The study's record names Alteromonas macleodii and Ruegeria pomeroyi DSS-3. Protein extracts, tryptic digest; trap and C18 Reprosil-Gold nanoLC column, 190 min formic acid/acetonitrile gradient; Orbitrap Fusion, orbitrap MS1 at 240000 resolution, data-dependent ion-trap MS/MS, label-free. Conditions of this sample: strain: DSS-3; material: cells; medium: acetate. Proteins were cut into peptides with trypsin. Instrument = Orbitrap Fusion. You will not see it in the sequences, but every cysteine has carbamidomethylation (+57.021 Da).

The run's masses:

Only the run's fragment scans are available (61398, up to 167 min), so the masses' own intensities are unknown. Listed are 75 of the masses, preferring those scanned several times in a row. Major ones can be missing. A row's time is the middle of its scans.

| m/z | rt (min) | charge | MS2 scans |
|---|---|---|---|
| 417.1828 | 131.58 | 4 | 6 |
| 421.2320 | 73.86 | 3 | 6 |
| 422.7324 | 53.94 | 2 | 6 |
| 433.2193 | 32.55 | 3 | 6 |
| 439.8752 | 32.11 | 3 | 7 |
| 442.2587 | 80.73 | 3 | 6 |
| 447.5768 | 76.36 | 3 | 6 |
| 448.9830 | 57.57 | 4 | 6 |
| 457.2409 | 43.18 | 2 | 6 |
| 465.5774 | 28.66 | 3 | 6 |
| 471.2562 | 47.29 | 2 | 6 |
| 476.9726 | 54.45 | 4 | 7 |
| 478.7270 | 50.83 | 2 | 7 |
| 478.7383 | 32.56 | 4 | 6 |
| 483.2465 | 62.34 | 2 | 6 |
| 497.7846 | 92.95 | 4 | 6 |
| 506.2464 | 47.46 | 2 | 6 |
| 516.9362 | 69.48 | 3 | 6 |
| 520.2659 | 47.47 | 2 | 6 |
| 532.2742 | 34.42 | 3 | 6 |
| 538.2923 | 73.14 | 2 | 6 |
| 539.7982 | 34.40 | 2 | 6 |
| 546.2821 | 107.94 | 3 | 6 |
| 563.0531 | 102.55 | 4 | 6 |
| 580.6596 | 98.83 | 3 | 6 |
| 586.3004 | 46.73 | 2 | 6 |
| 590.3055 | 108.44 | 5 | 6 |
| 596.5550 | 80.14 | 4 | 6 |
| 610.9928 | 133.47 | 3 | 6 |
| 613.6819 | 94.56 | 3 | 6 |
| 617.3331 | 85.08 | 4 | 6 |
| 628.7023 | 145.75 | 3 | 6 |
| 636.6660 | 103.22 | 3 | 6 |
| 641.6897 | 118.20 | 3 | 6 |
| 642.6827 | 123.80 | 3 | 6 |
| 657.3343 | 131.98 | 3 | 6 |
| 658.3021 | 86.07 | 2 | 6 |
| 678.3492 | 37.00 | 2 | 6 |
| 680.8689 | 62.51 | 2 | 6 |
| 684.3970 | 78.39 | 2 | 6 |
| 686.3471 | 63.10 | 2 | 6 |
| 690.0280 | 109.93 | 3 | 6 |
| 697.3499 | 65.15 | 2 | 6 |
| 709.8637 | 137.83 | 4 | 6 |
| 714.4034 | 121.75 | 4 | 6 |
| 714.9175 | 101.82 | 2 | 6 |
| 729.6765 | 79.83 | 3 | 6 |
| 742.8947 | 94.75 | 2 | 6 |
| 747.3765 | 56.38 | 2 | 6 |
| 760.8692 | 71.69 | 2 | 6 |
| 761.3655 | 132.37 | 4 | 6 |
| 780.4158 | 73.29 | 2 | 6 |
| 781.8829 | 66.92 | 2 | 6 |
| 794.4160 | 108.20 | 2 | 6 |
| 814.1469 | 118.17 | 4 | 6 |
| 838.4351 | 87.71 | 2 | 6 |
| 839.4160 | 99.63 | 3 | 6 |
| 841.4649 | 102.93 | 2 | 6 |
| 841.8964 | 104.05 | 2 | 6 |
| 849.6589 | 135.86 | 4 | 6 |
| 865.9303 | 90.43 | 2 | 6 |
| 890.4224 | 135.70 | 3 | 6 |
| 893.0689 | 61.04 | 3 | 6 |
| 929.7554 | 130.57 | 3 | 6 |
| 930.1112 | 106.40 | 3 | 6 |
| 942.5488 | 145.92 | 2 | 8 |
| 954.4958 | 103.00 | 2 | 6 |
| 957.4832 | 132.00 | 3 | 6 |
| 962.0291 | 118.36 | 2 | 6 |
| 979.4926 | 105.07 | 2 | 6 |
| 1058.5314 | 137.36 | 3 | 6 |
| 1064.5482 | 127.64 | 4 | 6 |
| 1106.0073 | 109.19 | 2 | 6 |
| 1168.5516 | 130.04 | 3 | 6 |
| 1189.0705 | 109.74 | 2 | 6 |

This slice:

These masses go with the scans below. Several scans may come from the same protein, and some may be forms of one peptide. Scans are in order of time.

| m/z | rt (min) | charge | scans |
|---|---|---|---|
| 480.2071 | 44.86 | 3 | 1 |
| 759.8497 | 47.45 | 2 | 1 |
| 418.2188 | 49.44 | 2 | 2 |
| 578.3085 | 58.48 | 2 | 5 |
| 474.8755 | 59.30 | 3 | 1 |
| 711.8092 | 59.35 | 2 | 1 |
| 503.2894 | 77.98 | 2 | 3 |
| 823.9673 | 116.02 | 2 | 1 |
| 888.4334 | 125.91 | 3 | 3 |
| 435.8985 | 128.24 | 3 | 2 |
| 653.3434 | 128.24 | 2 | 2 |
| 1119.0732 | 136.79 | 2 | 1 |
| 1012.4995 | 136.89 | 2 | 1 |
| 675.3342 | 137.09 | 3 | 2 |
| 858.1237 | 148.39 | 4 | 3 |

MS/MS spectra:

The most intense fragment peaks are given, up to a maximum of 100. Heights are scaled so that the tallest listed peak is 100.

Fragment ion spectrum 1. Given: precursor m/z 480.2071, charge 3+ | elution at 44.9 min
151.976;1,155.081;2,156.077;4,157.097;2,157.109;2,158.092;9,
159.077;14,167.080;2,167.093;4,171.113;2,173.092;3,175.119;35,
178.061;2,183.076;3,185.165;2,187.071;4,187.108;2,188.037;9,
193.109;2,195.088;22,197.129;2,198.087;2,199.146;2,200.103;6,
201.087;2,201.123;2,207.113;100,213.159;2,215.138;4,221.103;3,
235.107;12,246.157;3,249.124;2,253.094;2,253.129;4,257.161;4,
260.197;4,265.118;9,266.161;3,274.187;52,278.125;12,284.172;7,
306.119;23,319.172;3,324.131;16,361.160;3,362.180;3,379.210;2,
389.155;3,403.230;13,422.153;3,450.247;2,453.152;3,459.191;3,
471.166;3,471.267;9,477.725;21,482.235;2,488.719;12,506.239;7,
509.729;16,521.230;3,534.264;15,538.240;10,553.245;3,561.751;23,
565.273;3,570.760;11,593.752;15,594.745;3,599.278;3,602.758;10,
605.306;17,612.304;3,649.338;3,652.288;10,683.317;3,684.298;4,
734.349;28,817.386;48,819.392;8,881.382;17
Fragment ions:
175.119 y1
274.187 y2
403.230 y3
534.264 y4
605.306 y5
734.349 y6
881.382 y7
509.729 y8++
538.240 y9++
602.758 y10++
235.107 b2
157.109 y1-H2O
158.092 y1-NH3
257.161 y2-NH3
817.386 y7-CH4SO
477.725 y8-CH4SO++
506.239 y9-CH4SO++
570.760 y10-CH4SO++
593.752 y10-H2O++
207.113 a2
159.077 EG-CO internal
167.093 GH-CO internal
173.092 EA-CO internal
183.076 EA-H2O internal
187.071 EG internal
195.088 GH internal
201.087 EA internal
306.119 EGH-H2O internal
324.131 EGH internal
471.166 EGHM[Oxidation] internal
Candidate sequences:
  AYEGHM[Oxidation]EAMEVR | high

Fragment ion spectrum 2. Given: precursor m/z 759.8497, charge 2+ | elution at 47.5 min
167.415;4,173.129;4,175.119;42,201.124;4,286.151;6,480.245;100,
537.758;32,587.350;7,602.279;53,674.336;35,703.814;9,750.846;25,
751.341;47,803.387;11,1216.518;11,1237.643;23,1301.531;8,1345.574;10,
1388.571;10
Fragment ions:
175.119 y1
674.336 y5
803.387 y6
480.245 y7++
537.758 y8++
602.279 y9++
201.124 b2
1216.518 b10
286.151 y2-NH3
173.129 a2
750.846 precursor-H2O++
751.341 precursor-NH3++
Candidate sequences:
  ISDEDREGWQQR | high

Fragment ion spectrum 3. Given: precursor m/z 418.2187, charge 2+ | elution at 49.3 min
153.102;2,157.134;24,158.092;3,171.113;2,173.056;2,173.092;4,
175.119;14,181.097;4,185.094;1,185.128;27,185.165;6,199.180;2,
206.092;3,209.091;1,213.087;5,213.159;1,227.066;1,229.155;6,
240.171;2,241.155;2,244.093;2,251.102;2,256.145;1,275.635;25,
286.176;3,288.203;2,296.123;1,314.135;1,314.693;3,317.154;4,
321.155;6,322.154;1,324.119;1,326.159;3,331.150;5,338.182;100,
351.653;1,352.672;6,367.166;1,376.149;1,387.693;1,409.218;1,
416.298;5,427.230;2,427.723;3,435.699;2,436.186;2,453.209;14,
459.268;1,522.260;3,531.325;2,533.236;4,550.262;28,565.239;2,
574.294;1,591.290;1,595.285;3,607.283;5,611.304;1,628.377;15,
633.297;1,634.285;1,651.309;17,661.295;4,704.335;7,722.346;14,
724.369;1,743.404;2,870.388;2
Fragment ions:
175.119 y1
338.182 y2
453.209 y3
550.262 y4
275.635 y4++
651.309 y5
326.159 y5++
722.346 y6
185.128 b2
286.176 b3
158.092 y1-NH3
321.155 y2-NH3
436.186 y3-NH3
533.236 y4-NH3
633.297 y5-H2O
634.285 y5-NH3
317.154 y5-H2O++
704.335 y6-H2O
352.672 y6-H2O++
157.134 a2
409.218 precursor-H2O++
173.092 AT internal
185.094 PD-CO internal
213.087 PD internal
296.123 TPD-H2O internal
314.135 TPD internal
376.149 PDY internal
Candidate sequences:
  LATPDYR | high

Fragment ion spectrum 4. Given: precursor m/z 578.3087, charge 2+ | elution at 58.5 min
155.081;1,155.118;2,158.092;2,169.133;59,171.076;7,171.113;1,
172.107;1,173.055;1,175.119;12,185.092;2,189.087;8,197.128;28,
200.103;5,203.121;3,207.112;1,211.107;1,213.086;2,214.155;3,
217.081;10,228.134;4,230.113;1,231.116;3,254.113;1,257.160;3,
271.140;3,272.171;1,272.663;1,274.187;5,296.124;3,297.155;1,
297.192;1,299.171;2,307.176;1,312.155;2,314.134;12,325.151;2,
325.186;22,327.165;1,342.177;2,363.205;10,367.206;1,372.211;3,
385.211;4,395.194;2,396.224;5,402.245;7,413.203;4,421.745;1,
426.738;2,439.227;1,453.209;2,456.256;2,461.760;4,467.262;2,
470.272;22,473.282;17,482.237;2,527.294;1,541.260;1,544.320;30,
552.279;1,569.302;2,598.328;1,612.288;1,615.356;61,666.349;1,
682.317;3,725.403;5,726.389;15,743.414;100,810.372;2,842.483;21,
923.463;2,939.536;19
Fragment ions:
175.119 y1
274.187 y2
402.245 y3
473.282 y4
544.320 y5
272.663 y5++
615.356 y6
743.414 y7
372.211 y7++
842.483 y8
421.745 y8++
939.536 y9
470.272 y9++
217.081 b2
314.134 b3
413.203 b4
541.260 b5
158.092 y1-NH3
257.160 y2-NH3
456.256 y4-NH3
527.294 y5-NH3
598.328 y6-NH3
726.389 y7-NH3
461.760 y9-NH3++
296.124 b3-H2O
395.194 b4-H2O
189.087 a2
385.211 a4
569.302 precursor-H2O++
169.133 PV-CO internal
172.107 QA-CO internal
185.092 DP-CO internal
197.128 PV internal
200.103 QA internal
213.086 DP internal
228.134 VQ internal
271.140 QAA internal
299.171 VQA internal
312.155 DPV internal
325.186 PVQ internal
342.177 QAAA internal
396.224 PVQA internal
467.262 PVQAA internal
Candidate sequences:
  TDPVQAAAQVR | high

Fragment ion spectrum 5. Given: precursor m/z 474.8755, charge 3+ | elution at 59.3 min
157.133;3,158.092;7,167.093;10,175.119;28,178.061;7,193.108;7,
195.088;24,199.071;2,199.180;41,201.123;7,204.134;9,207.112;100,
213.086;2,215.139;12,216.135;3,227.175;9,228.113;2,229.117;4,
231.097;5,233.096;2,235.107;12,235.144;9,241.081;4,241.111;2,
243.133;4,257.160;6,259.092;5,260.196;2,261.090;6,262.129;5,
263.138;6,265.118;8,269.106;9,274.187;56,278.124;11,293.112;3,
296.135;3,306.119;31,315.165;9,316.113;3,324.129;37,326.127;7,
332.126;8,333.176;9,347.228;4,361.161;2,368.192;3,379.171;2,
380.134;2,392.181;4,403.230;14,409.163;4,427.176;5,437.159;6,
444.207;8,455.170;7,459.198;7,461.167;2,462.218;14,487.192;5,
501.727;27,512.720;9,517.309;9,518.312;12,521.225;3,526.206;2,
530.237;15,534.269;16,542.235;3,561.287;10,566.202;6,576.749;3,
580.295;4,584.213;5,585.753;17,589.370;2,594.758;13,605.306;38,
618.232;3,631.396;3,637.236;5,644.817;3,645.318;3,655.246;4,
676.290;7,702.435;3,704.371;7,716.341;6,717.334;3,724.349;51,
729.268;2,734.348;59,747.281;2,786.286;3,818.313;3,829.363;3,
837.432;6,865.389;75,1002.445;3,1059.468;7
Relative to scan 1, the neutral mass is about 15.99 Da lighter. Recurring here: that scan's b2, y1, y2, y3, y4, y5 and y6. Moved by the same mass, divided by the ion's charge: that scan's y7 to 865.389, y8++ to 501.727, y9++ to 530.237, y10++ to 594.758.
Fragment ions:
175.119 y1
274.187 y2
403.230 y3
534.269 y4
605.306 y5
734.348 y6
865.389 y7
1002.445 y8
501.727 y8++
1059.468 y9
530.237 y9++
594.758 y10++
676.290 y11++
235.107 b2
818.313 b7
158.092 y1-NH3
257.160 y2-NH3
716.341 y6-H2O
585.753 y10-H2O++
207.112 a2
167.093 GH-CO internal
195.088 GH internal
201.123 EV-CO internal
229.117 EV internal
233.096 ME-CO internal
241.111 HM-CO internal
261.090 ME internal
265.118 YE-CO internal
269.106 HM internal
293.112 YE internal
306.119 EGH-H2O internal
324.129 EGH internal
326.127 GHM internal
332.126 MEA internal
455.170 EGHM internal
461.167 EAME internal
487.192 YEGH internal
Candidate sequences:
  AYEGHMEAMEVR | high
Probable co-eluting peptide: LIYVEEGK [z=2] - y2 204.134, b2 227.175, y3 333.176, y4 462.218, y5 561.287, y6 724.349, y7 837.432

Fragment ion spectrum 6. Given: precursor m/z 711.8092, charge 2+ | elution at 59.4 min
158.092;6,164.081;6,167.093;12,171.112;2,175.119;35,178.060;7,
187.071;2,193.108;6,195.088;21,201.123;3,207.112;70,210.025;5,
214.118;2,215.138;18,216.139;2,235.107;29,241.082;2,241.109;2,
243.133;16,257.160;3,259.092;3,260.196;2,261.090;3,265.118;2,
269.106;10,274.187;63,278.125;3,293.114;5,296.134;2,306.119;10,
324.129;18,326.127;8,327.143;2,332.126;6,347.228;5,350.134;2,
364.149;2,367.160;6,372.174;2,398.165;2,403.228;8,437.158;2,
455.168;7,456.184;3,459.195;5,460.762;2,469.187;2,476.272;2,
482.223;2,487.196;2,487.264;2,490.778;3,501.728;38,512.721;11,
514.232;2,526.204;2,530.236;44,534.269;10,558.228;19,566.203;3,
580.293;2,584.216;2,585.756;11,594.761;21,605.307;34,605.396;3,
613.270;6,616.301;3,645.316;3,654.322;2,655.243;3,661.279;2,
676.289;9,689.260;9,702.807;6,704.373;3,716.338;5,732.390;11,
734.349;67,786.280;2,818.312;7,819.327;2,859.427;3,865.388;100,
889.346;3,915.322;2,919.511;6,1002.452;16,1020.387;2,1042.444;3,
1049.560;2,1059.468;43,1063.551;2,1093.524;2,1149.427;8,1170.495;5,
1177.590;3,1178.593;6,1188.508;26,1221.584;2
The same neutral mass as scan 5, in a different charge state and at about the same time. Shared peaks include that scan's y6, y7, y8, y8++, y9, y9++, y10++ and y11++.
Fragment ions:
175.119 y1
274.187 y2
403.228 y3
534.269 y4
605.307 y5
734.349 y6
865.388 y7
1002.452 y8
501.728 y8++
1059.468 y9
530.236 y9++
1188.508 y10
594.761 y10++
676.289 y11++
235.107 b2
364.149 b3
558.228 b5
818.312 b7
889.346 b8
1020.387 b9
1149.427 b10
158.092 y1-NH3
257.160 y2-NH3
716.338 y6-H2O
1042.444 y9-NH3
1170.495 y10-H2O
585.756 y10-H2O++
207.112 a2
702.807 precursor-H2O++
167.093 GH-CO internal
187.071 EG internal
195.088 GH internal
241.109 HM-CO internal
261.090 ME internal
265.118 YE-CO internal
269.106 HM internal
293.114 YE internal
306.119 EGH-H2O internal
324.129 EGH internal
326.127 GHM internal
332.126 MEA internal
350.134 YEG internal
455.168 EGHM internal
469.187 HMEA internal
487.196 YEGH internal
Candidate sequences:
  AYEGHMEAMEVR | high

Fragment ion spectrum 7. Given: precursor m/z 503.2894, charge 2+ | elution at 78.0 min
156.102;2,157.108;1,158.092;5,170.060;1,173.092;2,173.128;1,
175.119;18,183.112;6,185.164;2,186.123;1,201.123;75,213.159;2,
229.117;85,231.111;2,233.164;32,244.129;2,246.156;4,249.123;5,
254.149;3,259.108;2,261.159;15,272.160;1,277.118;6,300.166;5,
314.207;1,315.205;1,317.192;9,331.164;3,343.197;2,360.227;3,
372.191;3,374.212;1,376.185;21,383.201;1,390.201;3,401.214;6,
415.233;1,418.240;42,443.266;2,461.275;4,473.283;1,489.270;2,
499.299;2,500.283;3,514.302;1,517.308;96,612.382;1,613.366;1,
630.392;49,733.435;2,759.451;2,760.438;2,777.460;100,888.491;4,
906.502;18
Fragment ions:
175.119 y1
246.156 y2
317.192 y3
418.240 y4
517.308 y5
630.392 y6
777.460 y7
906.502 y8
229.117 b2
376.185 b3
489.270 b4
157.108 y1-H2O
158.092 y1-NH3
300.166 y3-NH3
401.214 y4-NH3
499.299 y5-H2O
500.283 y5-NH3
612.382 y6-H2O
613.366 y6-NH3
759.451 y7-H2O
888.491 y8-H2O
201.123 a2
461.275 a4
173.092 TA internal
185.164 IV-CO internal
213.159 IV internal
233.164 FI-CO internal
244.129 TAA internal
249.123 EF-CO internal
254.149 VTA-H2O internal
259.108 EF-H2O internal
261.159 FI internal
272.160 VTA internal
277.118 EF internal
314.207 IVT internal
343.197 VTAA internal
360.227 FIV internal
372.191 EFI-H2O internal
390.201 EFI internal
Candidate sequences:
  VEFIVTAAR | high

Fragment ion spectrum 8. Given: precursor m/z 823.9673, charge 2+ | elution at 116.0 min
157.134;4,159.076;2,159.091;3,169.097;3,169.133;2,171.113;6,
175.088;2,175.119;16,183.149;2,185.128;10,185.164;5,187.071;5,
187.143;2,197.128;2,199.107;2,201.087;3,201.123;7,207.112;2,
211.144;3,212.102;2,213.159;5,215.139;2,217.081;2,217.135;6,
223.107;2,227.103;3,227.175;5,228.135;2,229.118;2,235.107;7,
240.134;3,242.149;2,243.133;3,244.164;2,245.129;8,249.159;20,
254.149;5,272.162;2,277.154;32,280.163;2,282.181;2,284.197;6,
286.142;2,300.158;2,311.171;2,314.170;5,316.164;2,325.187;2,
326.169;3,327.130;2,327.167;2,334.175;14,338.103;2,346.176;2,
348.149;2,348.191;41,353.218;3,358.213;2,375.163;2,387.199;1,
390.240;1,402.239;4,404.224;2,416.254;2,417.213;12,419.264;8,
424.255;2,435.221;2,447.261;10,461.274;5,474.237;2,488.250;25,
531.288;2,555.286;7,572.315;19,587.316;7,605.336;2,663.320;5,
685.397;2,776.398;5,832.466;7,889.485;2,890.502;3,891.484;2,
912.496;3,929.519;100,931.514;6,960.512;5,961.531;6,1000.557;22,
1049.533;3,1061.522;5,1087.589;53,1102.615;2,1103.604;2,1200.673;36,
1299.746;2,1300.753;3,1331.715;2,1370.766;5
Fragment ions:
175.119 y1
404.224 y4
572.315 y6
685.397 y7
832.466 y8
929.519 y9
1000.557 y10
1087.589 y11
1200.673 y12
1299.746 y13
1370.766 y14
277.154 b2
348.191 b3
447.261 b4
316.164 y3-NH3
387.199 y4-NH3
555.286 y6-NH3
912.496 y9-NH3
249.159 a2
419.264 a4
159.076 SA internal
169.097 AP internal
171.113 AV internal
183.149 IP-CO internal
185.164 VL-CO internal
201.123 LS internal
207.112 YA-CO internal
211.144 IP internal
213.159 VL internal
217.135 PF-CO internal
235.107 YA internal
240.134 PAA internal
245.129 PF internal
254.149 LSA-H2O internal
272.162 LSA internal
282.181 IPA internal
284.197 AVL internal
327.167 PAAS internal
334.175 YAV internal
353.218 IPAA internal
358.213 PFI internal
1300.753 y13 iso1
Candidate sequences:
  LYAVLSAPFIPAASAR | high

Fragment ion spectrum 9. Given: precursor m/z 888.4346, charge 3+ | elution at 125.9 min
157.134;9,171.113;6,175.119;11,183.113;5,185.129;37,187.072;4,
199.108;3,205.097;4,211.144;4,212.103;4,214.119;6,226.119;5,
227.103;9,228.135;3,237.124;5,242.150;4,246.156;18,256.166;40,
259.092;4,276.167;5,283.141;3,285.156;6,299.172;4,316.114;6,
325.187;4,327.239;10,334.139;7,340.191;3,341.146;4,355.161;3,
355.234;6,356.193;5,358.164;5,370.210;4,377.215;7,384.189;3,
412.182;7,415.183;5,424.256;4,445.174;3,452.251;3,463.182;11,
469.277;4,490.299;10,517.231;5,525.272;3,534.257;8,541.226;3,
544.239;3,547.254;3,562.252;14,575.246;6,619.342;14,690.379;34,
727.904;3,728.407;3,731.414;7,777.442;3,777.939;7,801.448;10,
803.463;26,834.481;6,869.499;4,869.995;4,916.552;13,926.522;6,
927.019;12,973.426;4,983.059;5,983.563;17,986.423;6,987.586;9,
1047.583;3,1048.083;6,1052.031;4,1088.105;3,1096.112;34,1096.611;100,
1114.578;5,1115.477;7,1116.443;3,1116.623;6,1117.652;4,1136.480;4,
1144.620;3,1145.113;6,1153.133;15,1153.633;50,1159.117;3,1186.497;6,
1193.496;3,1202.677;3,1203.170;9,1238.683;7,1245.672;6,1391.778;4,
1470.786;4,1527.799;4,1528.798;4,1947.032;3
Fragment ions:
175.119 y1
276.167 y2
377.215 y3
490.299 y4
619.342 y5
690.379 y6
803.463 y7
916.552 y8
987.586 y9
1116.623 y10
1245.672 y11
1470.786 y13
1527.799 y14
205.097 b2
334.139 b3
463.182 b4
562.252 b5
973.426 b10
1136.480 b11
445.174 b4-H2O
544.239 b5-H2O
534.257 a5
283.141 GPQ internal
316.114 GEE internal
341.146 PEGG internal
355.161 PQE internal
358.164 EEV internal
412.182 GPQE internal
415.183 GEEV internal
575.246 PEGGAY internal
1528.798 y14 iso1
Candidate sequences:
  FGEEVPEGGAYGPQEEALIAELTTR | high

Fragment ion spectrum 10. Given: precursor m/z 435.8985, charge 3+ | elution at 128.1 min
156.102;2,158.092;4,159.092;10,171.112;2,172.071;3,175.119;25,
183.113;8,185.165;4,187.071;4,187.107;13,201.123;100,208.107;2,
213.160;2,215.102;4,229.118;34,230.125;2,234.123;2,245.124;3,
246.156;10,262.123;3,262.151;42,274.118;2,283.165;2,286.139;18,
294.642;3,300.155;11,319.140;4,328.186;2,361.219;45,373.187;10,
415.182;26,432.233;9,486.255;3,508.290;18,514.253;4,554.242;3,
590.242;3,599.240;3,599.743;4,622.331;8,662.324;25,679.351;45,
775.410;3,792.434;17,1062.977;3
Fragment ions:
175.119 y1
262.151 y2
361.219 y3
508.290 y4
622.331 y5
679.351 y6
792.434 y7
229.118 b2
300.155 b3
415.182 b4
514.253 b5
158.092 y1-NH3
245.124 y2-NH3
662.324 y6-NH3
775.410 y7-NH3
201.123 a2
486.255 a5
171.112 LG internal
172.071 GN internal
185.165 VL-CO internal
187.071 AD internal
187.107 VS internal
213.160 VL internal
215.102 DV internal
286.139 ADV internal
319.140 GNF internal
328.186 DVL internal
Candidate sequences:
  DLADVLGNFVSR | high

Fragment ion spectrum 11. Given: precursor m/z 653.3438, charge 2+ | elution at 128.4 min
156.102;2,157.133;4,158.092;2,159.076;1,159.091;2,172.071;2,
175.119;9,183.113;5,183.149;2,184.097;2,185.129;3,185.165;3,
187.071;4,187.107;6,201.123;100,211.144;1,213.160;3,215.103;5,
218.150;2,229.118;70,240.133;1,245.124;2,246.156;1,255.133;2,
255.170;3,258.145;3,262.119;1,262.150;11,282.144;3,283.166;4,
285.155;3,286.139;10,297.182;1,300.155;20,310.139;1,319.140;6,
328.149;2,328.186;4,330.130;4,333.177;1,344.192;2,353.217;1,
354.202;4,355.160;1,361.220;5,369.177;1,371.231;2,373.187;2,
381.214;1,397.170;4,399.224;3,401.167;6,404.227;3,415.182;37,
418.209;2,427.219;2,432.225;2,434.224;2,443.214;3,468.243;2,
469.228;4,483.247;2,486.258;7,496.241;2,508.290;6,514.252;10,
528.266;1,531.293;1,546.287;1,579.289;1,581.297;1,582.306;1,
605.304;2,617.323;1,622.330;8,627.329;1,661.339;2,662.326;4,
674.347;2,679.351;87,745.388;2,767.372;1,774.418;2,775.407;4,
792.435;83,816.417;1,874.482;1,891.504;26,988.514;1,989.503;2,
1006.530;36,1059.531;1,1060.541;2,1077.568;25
The same neutral mass as scan 10, in a different charge state and at about the same time. Recurring here: scan 10's b5, y1, y2, y3, y4, y5, y6 and y7.
Fragment ions:
175.119 y1
262.150 y2
361.220 y3
508.290 y4
622.330 y5
679.351 y6
792.435 y7
891.504 y8
1006.530 y9
1077.568 y10
229.118 b2
300.155 b3
415.182 b4
514.252 b5
627.329 b6
158.092 y1-NH3
245.124 y2-NH3
344.192 y3-NH3
605.304 y5-NH3
661.339 y6-H2O
662.326 y6-NH3
774.418 y7-H2O
775.407 y7-NH3
874.482 y8-NH3
988.514 y9-H2O
989.503 y9-NH3
1060.541 y10-NH3
282.144 b3-H2O
397.170 b4-H2O
496.241 b5-H2O
201.123 a2
486.258 a5
157.133 LA-CO internal
159.076 AD-CO internal
172.071 GN internal
185.129 LA internal
185.165 VL-CO internal
187.071 AD internal
187.107 VS internal
213.160 VL internal
215.103 DV internal
262.119 NF internal
285.155 LGN internal
286.139 ADV internal
319.140 GNF internal
328.186 DVL internal
399.224 LADV internal
418.209 GNFV internal
432.225 LGNF internal
Candidate sequences:
  DLADVLGNFVSR | high

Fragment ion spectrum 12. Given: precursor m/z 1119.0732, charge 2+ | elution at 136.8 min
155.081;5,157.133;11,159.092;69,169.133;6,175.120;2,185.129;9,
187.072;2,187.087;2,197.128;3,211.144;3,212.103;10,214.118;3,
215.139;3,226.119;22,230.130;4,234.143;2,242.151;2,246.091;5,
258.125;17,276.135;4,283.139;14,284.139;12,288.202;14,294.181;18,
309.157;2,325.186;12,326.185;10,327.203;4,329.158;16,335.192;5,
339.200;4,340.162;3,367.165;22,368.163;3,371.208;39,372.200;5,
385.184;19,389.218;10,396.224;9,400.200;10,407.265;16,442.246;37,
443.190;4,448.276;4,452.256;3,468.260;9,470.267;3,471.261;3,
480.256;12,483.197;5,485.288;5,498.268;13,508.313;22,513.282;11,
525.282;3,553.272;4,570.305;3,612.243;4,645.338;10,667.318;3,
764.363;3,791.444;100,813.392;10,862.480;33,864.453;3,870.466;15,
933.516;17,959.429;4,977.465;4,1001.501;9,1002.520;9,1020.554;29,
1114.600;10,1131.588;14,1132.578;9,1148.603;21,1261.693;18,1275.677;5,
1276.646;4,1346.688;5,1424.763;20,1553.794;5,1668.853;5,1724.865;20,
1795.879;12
Fragment ions:
294.181 y2
407.265 y3
508.313 y4
791.444 y6
862.480 y7
933.516 y8
1020.554 y9
1148.603 y10
1261.693 y11
1424.763 y12
1553.794 y13
1724.865 y15
185.129 b2
371.208 b3
442.246 b4
513.282 b5
570.305 b6
813.392 b8
1131.588 y10-NH3
667.318 b7-NH3
959.429 b9-NH3
157.133 a2
485.288 a5
197.128 TL-H2O internal
215.139 TL internal
230.130 WA-CO internal
242.151 LQ internal
258.125 WA internal
284.139 PW internal
329.158 WAA internal
385.184 PWT internal
498.268 PWTL internal
645.338 PWTLF internal
159.092 immonium W
Candidate sequences:
  AIWAAGNEYLQSAAPWTLFK | high

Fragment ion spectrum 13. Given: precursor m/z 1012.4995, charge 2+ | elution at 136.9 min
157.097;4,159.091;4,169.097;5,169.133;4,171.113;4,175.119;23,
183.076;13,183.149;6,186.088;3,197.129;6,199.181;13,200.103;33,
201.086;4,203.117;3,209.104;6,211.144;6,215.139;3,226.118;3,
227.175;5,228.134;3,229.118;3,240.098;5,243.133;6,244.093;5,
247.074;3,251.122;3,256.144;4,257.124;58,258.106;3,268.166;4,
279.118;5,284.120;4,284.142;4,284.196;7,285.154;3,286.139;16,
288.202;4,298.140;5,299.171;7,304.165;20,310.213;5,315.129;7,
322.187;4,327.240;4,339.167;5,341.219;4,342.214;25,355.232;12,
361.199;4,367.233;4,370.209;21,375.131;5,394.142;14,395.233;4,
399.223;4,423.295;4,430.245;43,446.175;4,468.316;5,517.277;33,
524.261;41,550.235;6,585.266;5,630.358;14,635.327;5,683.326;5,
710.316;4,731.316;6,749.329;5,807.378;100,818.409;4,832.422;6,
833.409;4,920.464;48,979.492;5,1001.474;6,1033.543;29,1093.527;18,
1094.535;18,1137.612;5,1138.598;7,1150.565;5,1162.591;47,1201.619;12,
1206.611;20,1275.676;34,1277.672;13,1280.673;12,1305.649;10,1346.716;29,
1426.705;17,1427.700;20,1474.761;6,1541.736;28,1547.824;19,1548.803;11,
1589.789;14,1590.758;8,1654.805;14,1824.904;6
Fragment ions:
175.119 y1
361.199 y2
524.261 y3
710.316 y5
807.378 y6
920.464 y7
1033.543 y8
517.277 y8++
1162.591 y9
1275.676 y10
1346.716 y11
1474.761 y12
1589.789 y13
157.097 b2
304.165 b3
550.235 b5
749.329 b7
731.316 b7-H2O
315.129 DQA internal
375.131 MDQ internal
394.142 FMD internal
159.091 immonium W
Candidate sequences:
  GVFMDQALEILPADYWR | high

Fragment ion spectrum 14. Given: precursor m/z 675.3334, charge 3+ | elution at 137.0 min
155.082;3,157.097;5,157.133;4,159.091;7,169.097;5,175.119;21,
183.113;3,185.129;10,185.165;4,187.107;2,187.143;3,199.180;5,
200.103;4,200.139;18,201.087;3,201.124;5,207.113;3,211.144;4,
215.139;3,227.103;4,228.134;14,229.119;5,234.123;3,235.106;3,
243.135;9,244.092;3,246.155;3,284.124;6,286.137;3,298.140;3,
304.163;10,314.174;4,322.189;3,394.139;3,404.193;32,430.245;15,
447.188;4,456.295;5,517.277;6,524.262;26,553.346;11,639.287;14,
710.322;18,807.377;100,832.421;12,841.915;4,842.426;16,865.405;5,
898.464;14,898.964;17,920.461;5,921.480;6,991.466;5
Same neutral mass as scan 13, at another charge and at about the same time. Recurring here: scan 13's b2, b3, y1, y3, y5, y6, y7 and y8++.
Fragment ions:
175.119 y1
524.262 y3
639.287 y4
710.322 y5
807.377 y6
404.193 y6++
920.461 y7
517.277 y8++
157.097 b2
304.163 b3
157.133 AL-CO internal
169.097 PA internal
185.129 AL internal
200.103 QA internal
211.144 LP internal
215.139 LE-CO internal
243.135 LE internal
244.092 DQ internal
284.124 PAD internal
447.188 PADY internal
159.091 immonium W
Candidate sequences:
  GVFMDQALEILPADYWR | high

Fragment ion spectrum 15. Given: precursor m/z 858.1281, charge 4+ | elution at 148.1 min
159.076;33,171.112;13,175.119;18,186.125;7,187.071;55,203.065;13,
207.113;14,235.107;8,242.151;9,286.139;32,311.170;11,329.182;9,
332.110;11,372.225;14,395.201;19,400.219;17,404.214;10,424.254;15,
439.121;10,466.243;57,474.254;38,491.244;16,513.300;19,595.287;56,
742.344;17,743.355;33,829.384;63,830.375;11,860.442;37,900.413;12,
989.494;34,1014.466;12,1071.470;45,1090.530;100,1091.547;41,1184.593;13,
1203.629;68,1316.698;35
Fragment ions: no ion series assigned
Candidate sequences: no confident match

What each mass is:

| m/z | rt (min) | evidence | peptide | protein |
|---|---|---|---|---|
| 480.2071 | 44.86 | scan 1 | AYEGHM[Oxidation]EAMEVR | metG |
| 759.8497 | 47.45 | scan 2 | ISDEDREGWQQR | metG |
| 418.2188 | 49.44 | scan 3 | LATPDYR | Endoribonuclease L-PSP family protein (Q5LRX1) |
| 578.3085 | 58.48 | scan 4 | TDPVQAAAQVR | metG |
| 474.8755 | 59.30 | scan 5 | AYEGHMEAMEVR | metG |
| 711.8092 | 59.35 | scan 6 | AYEGHMEAMEVR | metG |
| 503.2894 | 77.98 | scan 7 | VEFIVTAAR | Endoribonuclease L-PSP family protein (Q5LRX1) |
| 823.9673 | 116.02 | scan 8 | LYAVLSAPFIPAASAR | metG |
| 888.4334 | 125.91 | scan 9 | FGEEVPEGGAYGPQEEALIAELTTR | metG |
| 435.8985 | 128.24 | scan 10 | DLADVLGNFVSR | metG |
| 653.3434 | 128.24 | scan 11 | DLADVLGNFVSR | metG |
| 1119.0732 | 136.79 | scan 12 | AIWAAGNEYLQSAAPWTLFK | metG |
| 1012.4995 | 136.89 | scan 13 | GVFMDQALEILPADYWR | metG |
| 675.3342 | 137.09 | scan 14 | GVFMDQALEILPADYWR | metG |
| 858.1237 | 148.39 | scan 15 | unknown | - |

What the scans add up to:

- Scans 1, 2, 4, 5, 6, 8, 9, 10, 11, 12, 13 and 14: 8 peptides of Methionine--tRNA ligase (metG, Q5LTL1). These scans cover residues 354-370, 397-408, 417-441, 444-455, 463-493, 501-516 and 555-566 of its 572 residues.
- Scans 3 and 7: 2 peptides of Endoribonuclease L-PSP family protein (SPO2000, Q5LRX1). These scans cover residues 100-115 of its 117 residues.